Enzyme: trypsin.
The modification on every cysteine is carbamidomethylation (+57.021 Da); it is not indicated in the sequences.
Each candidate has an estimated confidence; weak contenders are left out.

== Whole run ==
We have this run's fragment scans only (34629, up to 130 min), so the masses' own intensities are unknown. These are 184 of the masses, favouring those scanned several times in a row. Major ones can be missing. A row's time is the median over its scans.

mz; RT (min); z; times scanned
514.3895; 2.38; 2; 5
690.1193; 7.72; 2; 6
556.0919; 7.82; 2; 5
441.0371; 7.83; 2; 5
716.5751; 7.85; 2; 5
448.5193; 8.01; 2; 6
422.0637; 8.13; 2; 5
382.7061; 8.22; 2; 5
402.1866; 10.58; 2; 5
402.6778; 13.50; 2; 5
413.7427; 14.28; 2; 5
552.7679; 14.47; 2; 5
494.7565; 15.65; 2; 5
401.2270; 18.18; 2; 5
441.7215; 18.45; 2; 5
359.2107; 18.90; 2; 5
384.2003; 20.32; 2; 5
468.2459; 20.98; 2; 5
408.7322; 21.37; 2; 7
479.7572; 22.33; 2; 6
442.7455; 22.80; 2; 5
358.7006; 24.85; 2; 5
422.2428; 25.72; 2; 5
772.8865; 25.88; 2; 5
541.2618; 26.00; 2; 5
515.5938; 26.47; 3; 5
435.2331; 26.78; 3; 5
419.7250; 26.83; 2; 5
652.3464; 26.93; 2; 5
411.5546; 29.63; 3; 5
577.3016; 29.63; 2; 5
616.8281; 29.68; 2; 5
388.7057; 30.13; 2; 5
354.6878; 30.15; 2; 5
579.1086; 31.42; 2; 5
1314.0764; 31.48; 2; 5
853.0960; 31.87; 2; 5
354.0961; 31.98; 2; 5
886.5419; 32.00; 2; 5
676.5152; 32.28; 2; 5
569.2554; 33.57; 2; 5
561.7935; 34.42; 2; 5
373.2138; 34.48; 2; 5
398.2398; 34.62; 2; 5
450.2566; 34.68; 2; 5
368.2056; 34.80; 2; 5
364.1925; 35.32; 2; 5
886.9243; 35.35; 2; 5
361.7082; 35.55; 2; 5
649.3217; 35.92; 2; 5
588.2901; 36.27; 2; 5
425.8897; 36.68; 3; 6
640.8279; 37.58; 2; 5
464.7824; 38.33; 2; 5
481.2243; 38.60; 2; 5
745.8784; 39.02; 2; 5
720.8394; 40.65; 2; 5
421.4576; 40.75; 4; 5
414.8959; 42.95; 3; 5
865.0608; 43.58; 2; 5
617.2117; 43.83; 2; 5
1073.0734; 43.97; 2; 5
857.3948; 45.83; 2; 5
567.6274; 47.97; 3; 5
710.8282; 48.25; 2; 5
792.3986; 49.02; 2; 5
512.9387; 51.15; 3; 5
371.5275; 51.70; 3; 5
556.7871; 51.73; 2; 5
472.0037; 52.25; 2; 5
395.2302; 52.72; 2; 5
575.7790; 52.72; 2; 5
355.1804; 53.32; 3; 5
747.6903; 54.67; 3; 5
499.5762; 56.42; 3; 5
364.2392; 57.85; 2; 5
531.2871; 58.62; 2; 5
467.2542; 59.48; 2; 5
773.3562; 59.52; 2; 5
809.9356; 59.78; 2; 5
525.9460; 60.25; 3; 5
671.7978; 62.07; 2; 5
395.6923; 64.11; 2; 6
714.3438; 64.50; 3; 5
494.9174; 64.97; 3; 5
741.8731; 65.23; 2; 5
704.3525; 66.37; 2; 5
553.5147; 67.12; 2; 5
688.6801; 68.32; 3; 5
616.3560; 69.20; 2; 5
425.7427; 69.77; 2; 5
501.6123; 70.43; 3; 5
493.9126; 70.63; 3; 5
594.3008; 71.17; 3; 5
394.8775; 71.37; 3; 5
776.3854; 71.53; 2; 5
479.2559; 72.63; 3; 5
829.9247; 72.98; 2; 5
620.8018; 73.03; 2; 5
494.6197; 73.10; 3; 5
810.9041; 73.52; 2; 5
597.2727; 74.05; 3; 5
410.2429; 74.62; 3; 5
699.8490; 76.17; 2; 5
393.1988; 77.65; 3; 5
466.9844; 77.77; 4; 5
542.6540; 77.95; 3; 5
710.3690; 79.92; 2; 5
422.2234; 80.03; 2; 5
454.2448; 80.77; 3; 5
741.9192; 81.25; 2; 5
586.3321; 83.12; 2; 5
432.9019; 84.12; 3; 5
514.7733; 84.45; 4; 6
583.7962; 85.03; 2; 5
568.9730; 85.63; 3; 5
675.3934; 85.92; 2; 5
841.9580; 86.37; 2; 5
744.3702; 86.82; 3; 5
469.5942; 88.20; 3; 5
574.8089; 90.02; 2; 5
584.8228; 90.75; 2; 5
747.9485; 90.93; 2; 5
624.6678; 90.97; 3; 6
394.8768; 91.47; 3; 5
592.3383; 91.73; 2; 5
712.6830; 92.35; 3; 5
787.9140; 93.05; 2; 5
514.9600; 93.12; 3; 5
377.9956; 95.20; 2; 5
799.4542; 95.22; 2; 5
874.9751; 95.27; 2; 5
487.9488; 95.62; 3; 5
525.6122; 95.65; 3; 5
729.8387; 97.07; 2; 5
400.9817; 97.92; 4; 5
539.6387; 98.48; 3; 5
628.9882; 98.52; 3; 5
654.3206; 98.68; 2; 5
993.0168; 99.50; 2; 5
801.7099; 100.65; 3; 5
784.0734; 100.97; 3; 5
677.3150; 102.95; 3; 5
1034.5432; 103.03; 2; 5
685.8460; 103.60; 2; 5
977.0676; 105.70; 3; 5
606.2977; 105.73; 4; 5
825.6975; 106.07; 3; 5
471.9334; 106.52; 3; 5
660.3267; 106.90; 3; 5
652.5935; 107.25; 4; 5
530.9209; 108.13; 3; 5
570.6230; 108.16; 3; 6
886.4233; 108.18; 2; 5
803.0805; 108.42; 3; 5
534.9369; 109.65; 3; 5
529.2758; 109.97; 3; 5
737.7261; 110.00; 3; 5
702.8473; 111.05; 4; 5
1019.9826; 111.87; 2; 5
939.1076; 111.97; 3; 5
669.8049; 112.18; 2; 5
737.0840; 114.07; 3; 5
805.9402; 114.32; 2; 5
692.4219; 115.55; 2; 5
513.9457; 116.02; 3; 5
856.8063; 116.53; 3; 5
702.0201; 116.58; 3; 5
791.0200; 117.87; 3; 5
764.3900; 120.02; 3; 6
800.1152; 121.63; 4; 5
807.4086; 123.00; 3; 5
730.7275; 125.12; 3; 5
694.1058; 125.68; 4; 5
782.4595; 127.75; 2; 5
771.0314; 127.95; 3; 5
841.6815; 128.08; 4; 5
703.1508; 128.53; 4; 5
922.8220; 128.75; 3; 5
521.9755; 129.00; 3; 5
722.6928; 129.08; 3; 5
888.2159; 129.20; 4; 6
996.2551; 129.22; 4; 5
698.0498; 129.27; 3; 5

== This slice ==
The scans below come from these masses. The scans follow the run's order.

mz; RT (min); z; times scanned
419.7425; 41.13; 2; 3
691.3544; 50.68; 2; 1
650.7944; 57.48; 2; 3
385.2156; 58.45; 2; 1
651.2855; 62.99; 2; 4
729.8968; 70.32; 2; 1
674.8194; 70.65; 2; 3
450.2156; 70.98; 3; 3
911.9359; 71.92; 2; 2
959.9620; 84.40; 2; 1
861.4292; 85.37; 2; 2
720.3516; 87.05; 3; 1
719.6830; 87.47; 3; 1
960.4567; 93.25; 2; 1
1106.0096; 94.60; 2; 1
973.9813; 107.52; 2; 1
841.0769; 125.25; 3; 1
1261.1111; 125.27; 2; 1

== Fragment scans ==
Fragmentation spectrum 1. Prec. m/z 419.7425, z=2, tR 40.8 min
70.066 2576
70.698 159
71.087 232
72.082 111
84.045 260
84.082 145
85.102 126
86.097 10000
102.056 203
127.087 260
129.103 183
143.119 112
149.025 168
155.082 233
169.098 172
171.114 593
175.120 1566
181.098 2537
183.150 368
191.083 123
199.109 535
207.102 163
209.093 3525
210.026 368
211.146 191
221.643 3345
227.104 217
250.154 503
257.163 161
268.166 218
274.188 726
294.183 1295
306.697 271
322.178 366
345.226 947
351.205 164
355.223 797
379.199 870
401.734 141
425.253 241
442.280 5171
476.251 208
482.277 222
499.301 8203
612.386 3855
Likeliest peptide: EPLGPAVR - 99%
Marked peaks:
70.066,Imm-P
72.082,Imm-V
84.045,Imm-E-18
86.097,Imm-L/I
102.056,a1
127.087,internal-GP-28
143.119,internal-LG-28
155.082,internal-GP
169.098,internal-PA
171.114,internal-LG
175.120,y1
183.150,internal-PL-28
199.109,a2
209.093,b2-18
211.146,internal-PL
221.643,y4^2+
227.104,b2
250.154,y5^2+
257.163,y2-17
268.166,internal-PLG
274.188,y2
306.697,y6^2+
322.178,b3-18
345.226,y3
355.223,y7^2+
379.199,b4-18
425.253,y4-17
442.280,y4
476.251,b5-18
482.277,y5-17
499.301,y5
612.386,y6

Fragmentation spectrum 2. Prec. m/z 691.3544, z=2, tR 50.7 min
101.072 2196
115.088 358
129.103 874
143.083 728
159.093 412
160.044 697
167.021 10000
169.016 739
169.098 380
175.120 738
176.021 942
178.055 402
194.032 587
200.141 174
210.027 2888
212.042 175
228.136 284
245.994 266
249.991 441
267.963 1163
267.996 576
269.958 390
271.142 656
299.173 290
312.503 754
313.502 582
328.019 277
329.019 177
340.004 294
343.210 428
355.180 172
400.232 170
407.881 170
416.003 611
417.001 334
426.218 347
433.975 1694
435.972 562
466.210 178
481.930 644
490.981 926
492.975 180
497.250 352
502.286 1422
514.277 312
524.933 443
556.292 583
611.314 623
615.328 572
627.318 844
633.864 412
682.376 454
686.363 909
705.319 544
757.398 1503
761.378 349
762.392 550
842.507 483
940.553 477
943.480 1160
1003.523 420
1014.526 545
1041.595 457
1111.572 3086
Likeliest peptide: AAQPAWAATNPQR - 99%
Marked peaks:
101.072,Imm-Q
115.088,a2
143.083,b2
159.093,Imm-W
175.120,y1
271.142,b3
355.180,internal-PAW
400.232,y3
426.218,internal-PAWA
497.250,y4-17
514.277,y4
556.292,y10^2+
611.314,y11-18^2+
615.328,y5
686.363,y6
757.398,y7
943.480,y8
1014.526,y9
1111.572,y10

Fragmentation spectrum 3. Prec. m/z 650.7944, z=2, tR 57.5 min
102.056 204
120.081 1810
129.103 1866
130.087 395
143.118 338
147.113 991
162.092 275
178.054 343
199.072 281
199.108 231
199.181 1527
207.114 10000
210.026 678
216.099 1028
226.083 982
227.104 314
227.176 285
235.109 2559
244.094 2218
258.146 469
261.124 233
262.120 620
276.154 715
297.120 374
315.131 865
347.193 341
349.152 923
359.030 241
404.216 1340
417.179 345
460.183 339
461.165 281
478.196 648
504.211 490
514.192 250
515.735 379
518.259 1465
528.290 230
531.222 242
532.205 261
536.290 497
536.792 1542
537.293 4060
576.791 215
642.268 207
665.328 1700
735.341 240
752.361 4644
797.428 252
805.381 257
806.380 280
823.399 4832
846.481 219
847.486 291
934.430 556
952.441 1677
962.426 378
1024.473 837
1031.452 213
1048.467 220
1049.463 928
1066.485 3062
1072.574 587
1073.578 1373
Likeliest peptide: SFNEASFNGAEK - 99%
Marked peaks:
102.056,Imm-E
120.081,Imm-F
129.103,y1-18
130.087,y1-17
147.113,y1
207.114,a2
216.099,internal-NE-28
226.083,internal-NE-18
235.109,b2
244.094,internal-NE
258.146,y2-18
262.120,internal-FN
276.154,y2
297.120,internal-NEA-18
315.131,internal-NEA
347.193,y3
349.152,b3
404.216,y4
460.183,b4-18
461.165,b4-17
478.196,b4
518.259,y5
531.222,b5-18
532.205,b5-17
665.328,y6
735.341,y7-17
752.361,y7
805.381,y8-18
823.399,y8
934.430,y9-18
952.441,y9
1048.467,y10-18
1049.463,y10-17
1066.485,y10

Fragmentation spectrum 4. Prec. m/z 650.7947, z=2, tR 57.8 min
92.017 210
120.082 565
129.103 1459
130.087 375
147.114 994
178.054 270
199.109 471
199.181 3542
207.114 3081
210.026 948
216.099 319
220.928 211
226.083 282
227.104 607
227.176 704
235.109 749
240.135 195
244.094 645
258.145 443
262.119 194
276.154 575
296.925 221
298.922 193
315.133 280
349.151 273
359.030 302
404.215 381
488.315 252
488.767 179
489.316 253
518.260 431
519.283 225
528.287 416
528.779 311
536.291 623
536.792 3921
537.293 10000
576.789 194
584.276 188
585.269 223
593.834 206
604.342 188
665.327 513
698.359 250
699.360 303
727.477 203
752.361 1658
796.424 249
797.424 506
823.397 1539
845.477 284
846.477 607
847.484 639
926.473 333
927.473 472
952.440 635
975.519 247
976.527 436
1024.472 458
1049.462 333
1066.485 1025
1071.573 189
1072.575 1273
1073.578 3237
The same precursor as scan 3 and at about the same time. Shared peaks include scan 3's y2, y4, y5, y6, y7, y8, y9 and y10.
Likeliest peptide: SFNEASFNGAEK - 99%
Marked peaks:
120.082,Imm-F
129.103,y1-18
130.087,y1-17
147.114,y1
207.114,a2
235.109,b2
258.145,y2-18
276.154,y2
315.133,internal-NEA
349.151,b3
404.215,y4
518.260,y5
665.327,y6
752.361,y7
823.397,y8
952.440,y9
1049.462,y10-17
1066.485,y10

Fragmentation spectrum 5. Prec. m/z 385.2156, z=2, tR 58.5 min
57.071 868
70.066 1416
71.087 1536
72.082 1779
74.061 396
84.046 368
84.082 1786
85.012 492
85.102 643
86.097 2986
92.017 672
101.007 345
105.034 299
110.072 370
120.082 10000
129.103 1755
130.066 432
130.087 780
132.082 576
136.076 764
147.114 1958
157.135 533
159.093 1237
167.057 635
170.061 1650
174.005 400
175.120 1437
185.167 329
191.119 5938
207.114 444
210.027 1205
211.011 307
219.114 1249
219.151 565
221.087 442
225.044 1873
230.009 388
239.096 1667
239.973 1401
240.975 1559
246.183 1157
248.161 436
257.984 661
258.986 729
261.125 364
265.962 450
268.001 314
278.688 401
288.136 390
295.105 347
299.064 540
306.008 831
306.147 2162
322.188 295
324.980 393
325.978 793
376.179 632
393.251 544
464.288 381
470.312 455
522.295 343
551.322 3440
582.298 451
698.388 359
Likeliest peptide: AFSAFVK - 99%
Marked peaks:
72.082,Imm-V
84.082,Imm-K-17
120.082,Imm-F
129.103,y1-18
130.087,y1-17
147.114,y1
191.119,a2
219.114,b2
246.183,y2
288.136,b3-18
306.147,b3
393.251,y3
464.288,y4
551.322,y5
698.388,y6

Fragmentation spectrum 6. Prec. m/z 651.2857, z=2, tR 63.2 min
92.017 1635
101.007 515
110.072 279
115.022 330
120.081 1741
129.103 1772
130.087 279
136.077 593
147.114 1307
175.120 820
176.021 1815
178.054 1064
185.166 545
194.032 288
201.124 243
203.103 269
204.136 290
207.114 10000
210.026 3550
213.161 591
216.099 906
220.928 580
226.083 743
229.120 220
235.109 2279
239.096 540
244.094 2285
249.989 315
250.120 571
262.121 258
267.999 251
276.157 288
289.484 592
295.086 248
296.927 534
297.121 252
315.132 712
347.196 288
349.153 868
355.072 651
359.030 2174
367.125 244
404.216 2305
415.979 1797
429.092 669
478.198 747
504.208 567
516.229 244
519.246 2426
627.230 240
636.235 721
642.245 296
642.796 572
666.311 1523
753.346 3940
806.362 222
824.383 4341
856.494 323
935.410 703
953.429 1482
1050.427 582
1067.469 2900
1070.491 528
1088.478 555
Against scan 4, this peptide measures about 0.98 Da heavier. The peaks in common include that scan's b2, b3, y1, y2 and y4. Shifted by that mass: scan 4's y5 to 519.246, y6 to 666.311, y7 to 753.346, y8 to 824.383, y9 to 953.429.
Likeliest peptide: SFNEASFN[+0.9840]GAEK - 99%
Marked peaks:
120.081,Imm-F
129.103,y1-18
130.087,y1-17
147.114,y1
207.114,a2
216.099,internal-NE-28
226.083,internal-NE-18
235.109,b2
244.094,internal-NE
262.121,internal-FN
276.157,y2
297.121,internal-NEA-18
315.132,internal-NEA
347.196,y3
349.153,b3
404.216,y4
478.198,b4
519.246,y5
666.311,y6
753.346,y7
824.383,y8
935.410,y9-18
953.429,y9
1067.469,y10

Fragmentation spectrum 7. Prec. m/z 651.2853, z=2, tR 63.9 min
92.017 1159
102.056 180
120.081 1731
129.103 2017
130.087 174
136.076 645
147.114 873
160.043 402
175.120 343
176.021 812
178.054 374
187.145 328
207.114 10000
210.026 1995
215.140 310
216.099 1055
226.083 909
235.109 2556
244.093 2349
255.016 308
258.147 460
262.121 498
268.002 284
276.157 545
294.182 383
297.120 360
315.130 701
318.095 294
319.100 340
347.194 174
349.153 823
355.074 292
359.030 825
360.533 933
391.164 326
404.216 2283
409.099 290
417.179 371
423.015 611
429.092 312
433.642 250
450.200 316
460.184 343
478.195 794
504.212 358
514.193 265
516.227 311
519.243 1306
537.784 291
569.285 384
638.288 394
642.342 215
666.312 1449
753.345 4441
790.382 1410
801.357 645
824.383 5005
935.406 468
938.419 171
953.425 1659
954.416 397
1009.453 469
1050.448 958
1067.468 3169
Same precursor as scan 6. Recurring here: that scan's y3, y4, y5, y6, y7, y8, y9 and y10.
Likeliest peptide: SFNEASFN[+0.9840]GAEK - 99%
Marked peaks:
102.056,Imm-E
120.081,Imm-F
129.103,y1-18
130.087,y1-17
147.114,y1
207.114,a2
216.099,internal-NE-28
226.083,internal-NE-18
235.109,b2
244.093,internal-NE
258.147,y2-18
262.121,internal-FN
276.157,y2
297.120,internal-NEA-18
315.130,internal-NEA
347.194,y3
349.153,b3
391.164,internal-FNE
404.216,y4
450.200,a4
460.184,b4-18
478.195,b4
519.243,y5
666.312,y6
753.345,y7
824.383,y8
935.406,y9-18
953.425,y9
1050.448,y10-17
1067.468,y10

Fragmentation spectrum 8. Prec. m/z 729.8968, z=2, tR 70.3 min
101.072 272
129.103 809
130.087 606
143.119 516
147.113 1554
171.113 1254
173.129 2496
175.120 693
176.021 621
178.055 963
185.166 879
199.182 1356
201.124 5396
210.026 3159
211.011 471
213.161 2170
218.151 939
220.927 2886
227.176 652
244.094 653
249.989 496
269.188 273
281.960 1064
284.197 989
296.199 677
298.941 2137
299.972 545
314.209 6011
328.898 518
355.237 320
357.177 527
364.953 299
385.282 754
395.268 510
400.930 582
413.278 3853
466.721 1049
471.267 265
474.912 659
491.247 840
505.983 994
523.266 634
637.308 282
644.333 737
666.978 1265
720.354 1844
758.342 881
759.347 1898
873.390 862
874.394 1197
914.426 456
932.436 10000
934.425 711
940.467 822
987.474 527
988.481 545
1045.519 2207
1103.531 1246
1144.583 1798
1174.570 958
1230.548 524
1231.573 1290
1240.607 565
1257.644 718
Likeliest peptide: TVIVIPDTQSQEK picked at isotope +1 - 99%
Marked peaks:
101.072,Imm-Q
129.103,y1-18
130.087,y1-17
147.113,y1
173.129,a2
185.166,internal-VI-28
201.124,b2
213.161,internal-VI
296.199,b3-18
314.209,b3
385.282,a4
395.268,b4-18
413.278,b4
466.721,y8^2+
491.247,y4
523.266,y9^2+
720.354,y6
914.426,y8-18
932.436,y8
1045.519,y9
1144.583,y10

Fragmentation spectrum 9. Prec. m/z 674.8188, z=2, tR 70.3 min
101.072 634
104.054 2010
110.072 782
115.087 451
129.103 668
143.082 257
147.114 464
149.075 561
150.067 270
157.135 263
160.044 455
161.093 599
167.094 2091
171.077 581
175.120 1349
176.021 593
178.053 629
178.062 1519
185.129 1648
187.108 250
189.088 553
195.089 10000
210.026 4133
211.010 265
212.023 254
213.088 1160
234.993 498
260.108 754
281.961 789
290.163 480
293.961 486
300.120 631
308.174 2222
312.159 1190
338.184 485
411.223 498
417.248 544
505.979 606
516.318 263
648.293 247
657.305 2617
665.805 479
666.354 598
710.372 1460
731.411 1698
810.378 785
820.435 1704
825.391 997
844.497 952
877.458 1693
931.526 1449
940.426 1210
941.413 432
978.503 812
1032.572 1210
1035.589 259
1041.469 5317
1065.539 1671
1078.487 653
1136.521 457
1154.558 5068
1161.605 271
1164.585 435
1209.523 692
Likeliest peptide: GHLTDDCVLYR - 99%
Marked peaks:
110.072,Imm-H
167.094,a2
175.120,y1
195.089,b2
260.108,internal-CV
290.163,b3-18
308.174,b3
338.184,y2
710.372,y5
825.391,y6
940.426,y7
1041.469,y8
1154.558,y9
Another precursor seems to contribute: TSETSLSQVIER/2 at m/z 675.35, with b2 189.088, y3 417.248, y4 516.318, y6 731.411, y7 844.497, y8 931.526, y9 1032.572

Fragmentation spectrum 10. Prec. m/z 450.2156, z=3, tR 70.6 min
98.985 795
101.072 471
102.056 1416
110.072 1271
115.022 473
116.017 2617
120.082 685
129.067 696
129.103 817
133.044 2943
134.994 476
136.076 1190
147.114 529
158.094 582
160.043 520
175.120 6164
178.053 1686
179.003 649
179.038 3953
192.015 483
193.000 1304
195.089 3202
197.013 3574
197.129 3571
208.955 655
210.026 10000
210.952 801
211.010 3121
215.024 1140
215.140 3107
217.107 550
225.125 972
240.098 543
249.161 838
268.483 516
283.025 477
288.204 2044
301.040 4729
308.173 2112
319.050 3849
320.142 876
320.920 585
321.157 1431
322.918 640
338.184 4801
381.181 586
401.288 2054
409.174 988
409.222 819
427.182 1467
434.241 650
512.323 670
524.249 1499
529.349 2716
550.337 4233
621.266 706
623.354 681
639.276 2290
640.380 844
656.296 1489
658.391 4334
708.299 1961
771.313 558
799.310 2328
The same neutral mass as scan 9, in a different charge state and at about the same time. Recurring here: scan 9's b2, b3, y1 and y2.
Likeliest peptide: GHLTDDCVLYR - 99%
Marked peaks:
110.072,Imm-H
133.044,Imm-C(cam)
136.076,Imm-Y
158.094,y1-17
175.120,y1
195.089,b2
308.173,b3
320.142,b6^2+
321.157,y2-17
338.184,y2
409.222,b4
434.241,y3-17
524.249,b5
550.337,y4
621.266,b6-18
639.276,b6
771.313,a7
799.310,b7

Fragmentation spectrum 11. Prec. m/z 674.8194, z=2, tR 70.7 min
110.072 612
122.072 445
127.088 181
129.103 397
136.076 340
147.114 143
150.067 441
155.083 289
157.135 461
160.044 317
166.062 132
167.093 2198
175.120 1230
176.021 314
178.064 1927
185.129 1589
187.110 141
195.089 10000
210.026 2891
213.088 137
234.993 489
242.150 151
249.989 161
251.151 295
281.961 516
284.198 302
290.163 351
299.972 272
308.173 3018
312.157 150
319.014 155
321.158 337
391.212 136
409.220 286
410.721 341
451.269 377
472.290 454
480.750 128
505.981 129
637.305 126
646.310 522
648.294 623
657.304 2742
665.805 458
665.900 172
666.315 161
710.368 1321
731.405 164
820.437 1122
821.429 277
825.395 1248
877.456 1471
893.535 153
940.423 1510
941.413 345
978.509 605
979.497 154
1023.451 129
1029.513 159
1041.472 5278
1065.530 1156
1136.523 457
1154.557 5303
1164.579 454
Same neutral mass as scan 10, at another charge and at about the same time. The peaks in common include that scan's b2, b3, b4 and y1.
Likeliest peptide: GHLTDDCVLYR - 99%
Marked peaks:
110.072,Imm-H
136.076,Imm-Y
167.093,a2
175.120,y1
195.089,b2
251.151,internal-HL
290.163,b3-18
308.173,b3
321.158,y2-17
391.212,b4-18
409.220,b4
451.269,y3
637.305,y10-18^2+
646.310,y10^2+
666.315,p-17^2+
710.368,y5
825.395,y6
940.423,y7
1041.472,y8
1154.557,y9

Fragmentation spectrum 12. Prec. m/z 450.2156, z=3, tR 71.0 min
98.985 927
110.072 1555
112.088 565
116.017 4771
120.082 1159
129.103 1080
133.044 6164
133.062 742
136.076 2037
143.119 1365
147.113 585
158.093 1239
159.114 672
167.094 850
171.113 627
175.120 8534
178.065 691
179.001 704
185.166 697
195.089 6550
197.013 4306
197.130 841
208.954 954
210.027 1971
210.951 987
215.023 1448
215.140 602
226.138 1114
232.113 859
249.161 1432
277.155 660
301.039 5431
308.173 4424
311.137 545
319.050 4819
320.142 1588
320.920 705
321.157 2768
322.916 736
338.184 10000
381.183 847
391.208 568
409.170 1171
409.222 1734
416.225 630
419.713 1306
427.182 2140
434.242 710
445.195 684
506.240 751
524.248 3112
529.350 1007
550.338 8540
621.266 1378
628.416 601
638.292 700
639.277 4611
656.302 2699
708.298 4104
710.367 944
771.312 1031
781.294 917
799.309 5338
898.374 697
Same precursor as scan 10 and at about the same time. Shared peaks include that scan's b4, b5, b6, b6^2+, b7, y1, y2 and y4.
Likeliest peptide: GHLTDDCVLYR - 99%
Marked peaks:
110.072,Imm-H
112.088,Imm-R-17
133.044,Imm-C(cam)
136.076,Imm-Y
158.093,y1-17
167.094,a2
175.120,y1
195.089,b2
197.130,internal-LT-18
215.140,internal-LT
226.138,y3^2+
249.161,internal-LY-28
277.155,internal-LY
308.173,b3
311.137,b6-18^2+
320.142,b6^2+
321.157,y2-17
338.184,y2
391.208,b4-18
409.222,b4
434.242,y3-17
445.195,internal-LTDD
506.240,b9^2+
524.248,b5
550.338,y4
621.266,b6-18
639.277,b6
710.367,y5
771.312,a7
781.294,b7-18
799.309,b7
898.374,b8

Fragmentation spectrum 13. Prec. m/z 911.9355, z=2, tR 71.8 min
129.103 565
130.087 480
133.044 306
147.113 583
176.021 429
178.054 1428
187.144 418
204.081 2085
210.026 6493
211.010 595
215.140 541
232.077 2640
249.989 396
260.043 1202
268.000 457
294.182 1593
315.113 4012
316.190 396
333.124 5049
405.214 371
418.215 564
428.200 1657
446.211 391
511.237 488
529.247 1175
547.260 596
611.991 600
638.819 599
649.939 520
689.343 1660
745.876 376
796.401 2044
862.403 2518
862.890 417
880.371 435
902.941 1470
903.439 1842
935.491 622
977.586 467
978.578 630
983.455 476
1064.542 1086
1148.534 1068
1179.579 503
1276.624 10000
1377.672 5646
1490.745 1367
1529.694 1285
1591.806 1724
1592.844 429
Likeliest peptide: CATITPDEQRVEEFK - 99%
Marked peaks:
129.103,y1-18
130.087,y1-17
133.044,a1
147.113,y1
187.144,internal-TI-28
204.081,a2
215.140,internal-TI
232.077,b2
294.182,y2
315.113,b3-18
316.190,internal-TIT
333.124,b3
405.214,y3-18
418.215,a4
428.200,b4-18
446.211,b4
529.247,b5-18
547.260,b5
638.819,y10^2+
689.343,y11^2+
745.876,y12^2+
796.401,y13^2+
902.941,p-18^2+
903.439,p-17^2+
935.491,y7
1064.542,y8
1179.579,y9
1276.624,y10
1377.672,y11
1490.745,y12
1529.694,b13
1591.806,y13

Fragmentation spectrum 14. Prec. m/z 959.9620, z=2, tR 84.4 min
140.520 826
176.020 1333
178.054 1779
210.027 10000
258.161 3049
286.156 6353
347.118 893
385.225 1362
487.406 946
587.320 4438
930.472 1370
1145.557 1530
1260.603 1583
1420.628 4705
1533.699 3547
Likeliest peptide: WVVLCDTNGGTQPSEVR picked at isotope +1 - 90%
Marked peaks:
258.161,a2
286.156,b2
385.225,b3
587.320,y5
930.472,y9
1145.557,y11
1260.603,y12
1420.628,y13
1533.699,y14

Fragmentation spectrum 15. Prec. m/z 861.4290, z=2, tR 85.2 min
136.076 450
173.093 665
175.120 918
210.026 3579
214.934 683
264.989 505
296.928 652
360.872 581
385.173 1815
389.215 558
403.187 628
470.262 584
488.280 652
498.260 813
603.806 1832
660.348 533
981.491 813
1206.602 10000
Likeliest peptide: ATETLPQGCLYVVDR - 99%
Marked peaks:
136.076,Imm-Y
173.093,b2
175.120,y1
385.173,b4-18
389.215,y3
403.187,b4
488.280,y4
498.260,b5-18
603.806,y10^2+
660.348,y11^2+
981.491,y8
1206.602,y10

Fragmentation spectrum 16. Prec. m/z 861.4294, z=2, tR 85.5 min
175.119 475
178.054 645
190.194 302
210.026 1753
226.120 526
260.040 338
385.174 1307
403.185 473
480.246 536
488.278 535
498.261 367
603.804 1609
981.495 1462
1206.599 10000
The same precursor as scan 15 and at about the same time. Shared peaks include that scan's b4, y1, y4, y8, y10 and y10^2+.
Likeliest peptide: ATETLPQGCLYVVDR - 90%
Marked peaks:
175.119,y1
226.120,internal-PQ
385.174,b4-18
403.185,b4
488.278,y4
498.261,b5-18
603.804,y10^2+
981.495,y8
1206.599,y10

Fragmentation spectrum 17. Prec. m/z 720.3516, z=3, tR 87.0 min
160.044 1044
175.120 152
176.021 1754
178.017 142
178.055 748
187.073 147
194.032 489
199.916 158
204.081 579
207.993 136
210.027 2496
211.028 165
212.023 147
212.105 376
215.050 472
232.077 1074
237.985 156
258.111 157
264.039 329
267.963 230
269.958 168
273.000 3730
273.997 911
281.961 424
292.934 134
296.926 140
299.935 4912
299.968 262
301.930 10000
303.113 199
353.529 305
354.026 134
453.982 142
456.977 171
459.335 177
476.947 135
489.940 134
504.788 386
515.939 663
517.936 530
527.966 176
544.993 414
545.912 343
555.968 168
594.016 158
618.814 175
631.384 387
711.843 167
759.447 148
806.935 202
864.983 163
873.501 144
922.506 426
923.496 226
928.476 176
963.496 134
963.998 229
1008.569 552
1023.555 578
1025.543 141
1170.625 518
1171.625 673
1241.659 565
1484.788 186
Likeliest peptide: ACADQGAELAFTYQGDALKK picked at isotope +2 - 90%
Marked peaks:
204.081,a2
232.077,b2
303.113,b3
459.335,y4
631.384,y6
759.447,y7
922.506,y8
963.496,y18^2+
963.998,y18^2+ M+1
1023.555,y9
1170.625,y10
1171.625,y10 M+1
1241.659,y11

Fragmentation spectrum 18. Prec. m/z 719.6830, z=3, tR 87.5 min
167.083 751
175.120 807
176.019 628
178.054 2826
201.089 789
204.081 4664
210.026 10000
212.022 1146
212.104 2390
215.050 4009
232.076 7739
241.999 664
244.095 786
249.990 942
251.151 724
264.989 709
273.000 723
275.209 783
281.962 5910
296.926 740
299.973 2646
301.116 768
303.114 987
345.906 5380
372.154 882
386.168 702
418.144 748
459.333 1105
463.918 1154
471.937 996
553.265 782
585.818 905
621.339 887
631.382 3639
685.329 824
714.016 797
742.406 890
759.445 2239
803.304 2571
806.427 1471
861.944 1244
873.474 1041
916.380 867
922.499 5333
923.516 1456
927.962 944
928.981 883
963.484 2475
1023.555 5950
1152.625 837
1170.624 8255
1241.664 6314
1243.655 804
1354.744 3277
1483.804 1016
Likeliest peptide: ACADQGAELAFTYQGDALKK - 99%
Marked peaks:
201.089,internal-AE
204.081,a2
232.076,b2
244.095,internal-DQ
275.209,y2
301.116,internal-DQG
303.114,b3
372.154,internal-ADQG
386.168,internal-QGAE
418.144,b4
459.333,y4
585.818,y10^2+
621.339,y11^2+
631.382,y6
714.016,p-17^3+
742.406,y13^2+
759.445,y7
803.304,b8
806.427,y15^2+
861.944,y16-17^2+
916.380,b9
922.499,y8
927.962,y17^2+
963.484,y18^2+
1023.555,y9
1152.625,y10-18
1170.624,y10
1241.664,y11
1354.744,y12
1483.804,y13

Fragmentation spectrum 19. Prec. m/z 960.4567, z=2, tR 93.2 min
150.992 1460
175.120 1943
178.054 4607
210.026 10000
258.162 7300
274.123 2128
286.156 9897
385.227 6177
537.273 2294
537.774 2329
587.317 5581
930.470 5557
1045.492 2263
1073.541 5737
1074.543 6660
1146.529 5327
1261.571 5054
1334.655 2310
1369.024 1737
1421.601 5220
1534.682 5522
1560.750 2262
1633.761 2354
Likeliest peptide: WVVLCDTN[+0.9840]GGTQPSEVR picked at isotope +1 - 85%
Marked peaks:
175.120,y1
258.162,a2
274.123,internal-LC
286.156,b2
385.227,b3
587.317,y5
930.470,y9
1045.492,y10
1146.529,y11
1261.571,y12
1421.601,y13
1534.682,y14
1633.761,y15

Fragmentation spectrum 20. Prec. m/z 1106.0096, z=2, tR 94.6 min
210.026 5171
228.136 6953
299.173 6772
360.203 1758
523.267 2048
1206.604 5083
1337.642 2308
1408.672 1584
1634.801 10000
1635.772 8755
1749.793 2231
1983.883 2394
Likeliest peptide: VQAYDPEAMNEAQQIYGQR - 90%
Marked peaks:
228.136,b2
299.173,b3
360.203,y3
523.267,y4
1206.604,y10
1337.642,y11
1408.672,y12
1749.793,y15
1983.883,y17

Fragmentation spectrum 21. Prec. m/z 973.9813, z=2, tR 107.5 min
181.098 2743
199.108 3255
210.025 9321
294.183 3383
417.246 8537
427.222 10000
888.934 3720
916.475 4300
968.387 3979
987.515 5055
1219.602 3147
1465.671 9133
Likeliest peptide: VAPTIDMTMAGDDLVAQAK - 90%
Marked peaks:
181.098,internal-PT-18
199.108,internal-PT
417.246,y4
427.222,internal-PTID
888.934,y17^2+
916.475,y9
987.515,y10
1219.602,y12
1465.671,y14

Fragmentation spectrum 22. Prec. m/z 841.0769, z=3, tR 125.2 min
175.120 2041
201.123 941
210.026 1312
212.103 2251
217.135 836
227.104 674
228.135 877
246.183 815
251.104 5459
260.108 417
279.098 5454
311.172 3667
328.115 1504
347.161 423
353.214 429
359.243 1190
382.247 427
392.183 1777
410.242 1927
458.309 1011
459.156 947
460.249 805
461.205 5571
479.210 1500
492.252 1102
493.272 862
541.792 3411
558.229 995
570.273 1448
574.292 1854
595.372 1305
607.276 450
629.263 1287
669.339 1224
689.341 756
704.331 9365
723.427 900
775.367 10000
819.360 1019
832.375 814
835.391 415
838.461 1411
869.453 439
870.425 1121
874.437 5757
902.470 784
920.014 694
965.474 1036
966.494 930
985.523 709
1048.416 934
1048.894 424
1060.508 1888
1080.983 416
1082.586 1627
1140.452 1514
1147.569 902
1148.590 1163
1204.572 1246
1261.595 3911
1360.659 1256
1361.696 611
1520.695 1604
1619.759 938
Likeliest peptide: DYLSLPNVVCVGGSWVAPDDMVK - 99%
Marked peaks:
201.123,internal-LS
212.103,internal-PN
246.183,y2
251.104,a2
260.108,internal-VC
279.098,b2
311.172,internal-PNV
328.115,internal-PDD
392.183,b3
410.242,internal-PNVV
459.156,internal-PDDM
461.205,b4-18
479.210,b4
492.252,y4
570.273,internal-PNVVC
574.292,b5-18
607.276,y5
669.339,internal-PNVVCV
704.331,y6
775.367,y7
874.437,y8
902.470,b8
965.474,y18^2+
1060.508,y9
1204.572,y11
1261.595,y12
1360.659,y13
1520.695,y14
1619.759,y15

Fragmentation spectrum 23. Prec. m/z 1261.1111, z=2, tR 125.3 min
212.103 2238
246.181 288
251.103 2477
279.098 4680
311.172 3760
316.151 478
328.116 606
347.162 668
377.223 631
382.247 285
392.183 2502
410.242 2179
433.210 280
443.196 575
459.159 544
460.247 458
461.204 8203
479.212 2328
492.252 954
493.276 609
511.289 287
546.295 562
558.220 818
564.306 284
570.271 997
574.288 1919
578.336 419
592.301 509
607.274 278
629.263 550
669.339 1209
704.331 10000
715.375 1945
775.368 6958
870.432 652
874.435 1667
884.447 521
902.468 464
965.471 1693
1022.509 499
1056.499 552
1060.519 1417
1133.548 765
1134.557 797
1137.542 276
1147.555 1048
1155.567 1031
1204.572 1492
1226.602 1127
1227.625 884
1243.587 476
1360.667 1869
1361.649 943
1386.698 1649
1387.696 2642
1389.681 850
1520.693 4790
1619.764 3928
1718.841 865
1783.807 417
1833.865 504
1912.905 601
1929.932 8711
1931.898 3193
The same neutral mass as scan 22, in a different charge state and at about the same time. Shared peaks include that scan's y7, y8, y9, y11, y13, y14, y15 and y18^2+.
Likeliest peptide: DYLSLPNVVCVGGSWVAPDDMVK - 99%
Marked peaks:
212.103,internal-PN
246.181,y2
251.103,a2
279.098,b2
311.172,internal-PNV
328.116,internal-PDD
377.223,y3
392.183,b3
410.242,internal-PNVV
459.159,internal-PDDM
461.204,b4-18
479.212,b4
492.252,y4
564.306,a5
570.271,internal-PNVVC
574.288,b5-18
592.301,b5
607.274,y5
669.339,internal-PNVVCV
704.331,y6
775.368,y7
874.435,y8
884.447,b8-18
902.468,b8
965.471,y18^2+
1060.519,y9
1147.555,y10
1204.572,y11
1360.667,y13
1520.693,y14
1619.764,y15
1718.841,y16
1912.905,y18-17
1929.932,y18

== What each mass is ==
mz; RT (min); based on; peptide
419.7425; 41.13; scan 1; EPLGPAVR
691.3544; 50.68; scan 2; AAQPAWAATNPQR
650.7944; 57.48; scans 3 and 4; SFNEASFNGAEK
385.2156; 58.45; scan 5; AFSAFVK
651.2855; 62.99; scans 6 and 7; SFNEASFN[+0.9840]GAEK
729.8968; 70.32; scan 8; TVIVIPDTQSQEK picked at isotope +1
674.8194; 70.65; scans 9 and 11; GHLTDDCVLYR
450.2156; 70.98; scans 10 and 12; GHLTDDCVLYR
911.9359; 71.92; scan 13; CATITPDEQRVEEFK
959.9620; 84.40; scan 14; WVVLCDTNGGTQPSEVR picked at isotope +1
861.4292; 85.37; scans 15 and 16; ATETLPQGCLYVVDR
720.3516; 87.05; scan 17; ACADQGAELAFTYQGDALKK picked at isotope +2
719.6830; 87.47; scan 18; ACADQGAELAFTYQGDALKK
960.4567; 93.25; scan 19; WVVLCDTN[+0.9840]GGTQPSEVR picked at isotope +1
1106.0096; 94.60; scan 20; VQAYDPEAMNEAQQIYGQR
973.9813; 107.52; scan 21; VAPTIDMTMAGDDLVAQAK
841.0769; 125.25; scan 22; DYLSLPNVVCVGGSWVAPDDMVK
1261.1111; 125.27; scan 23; DYLSLPNVVCVGGSWVAPDDMVK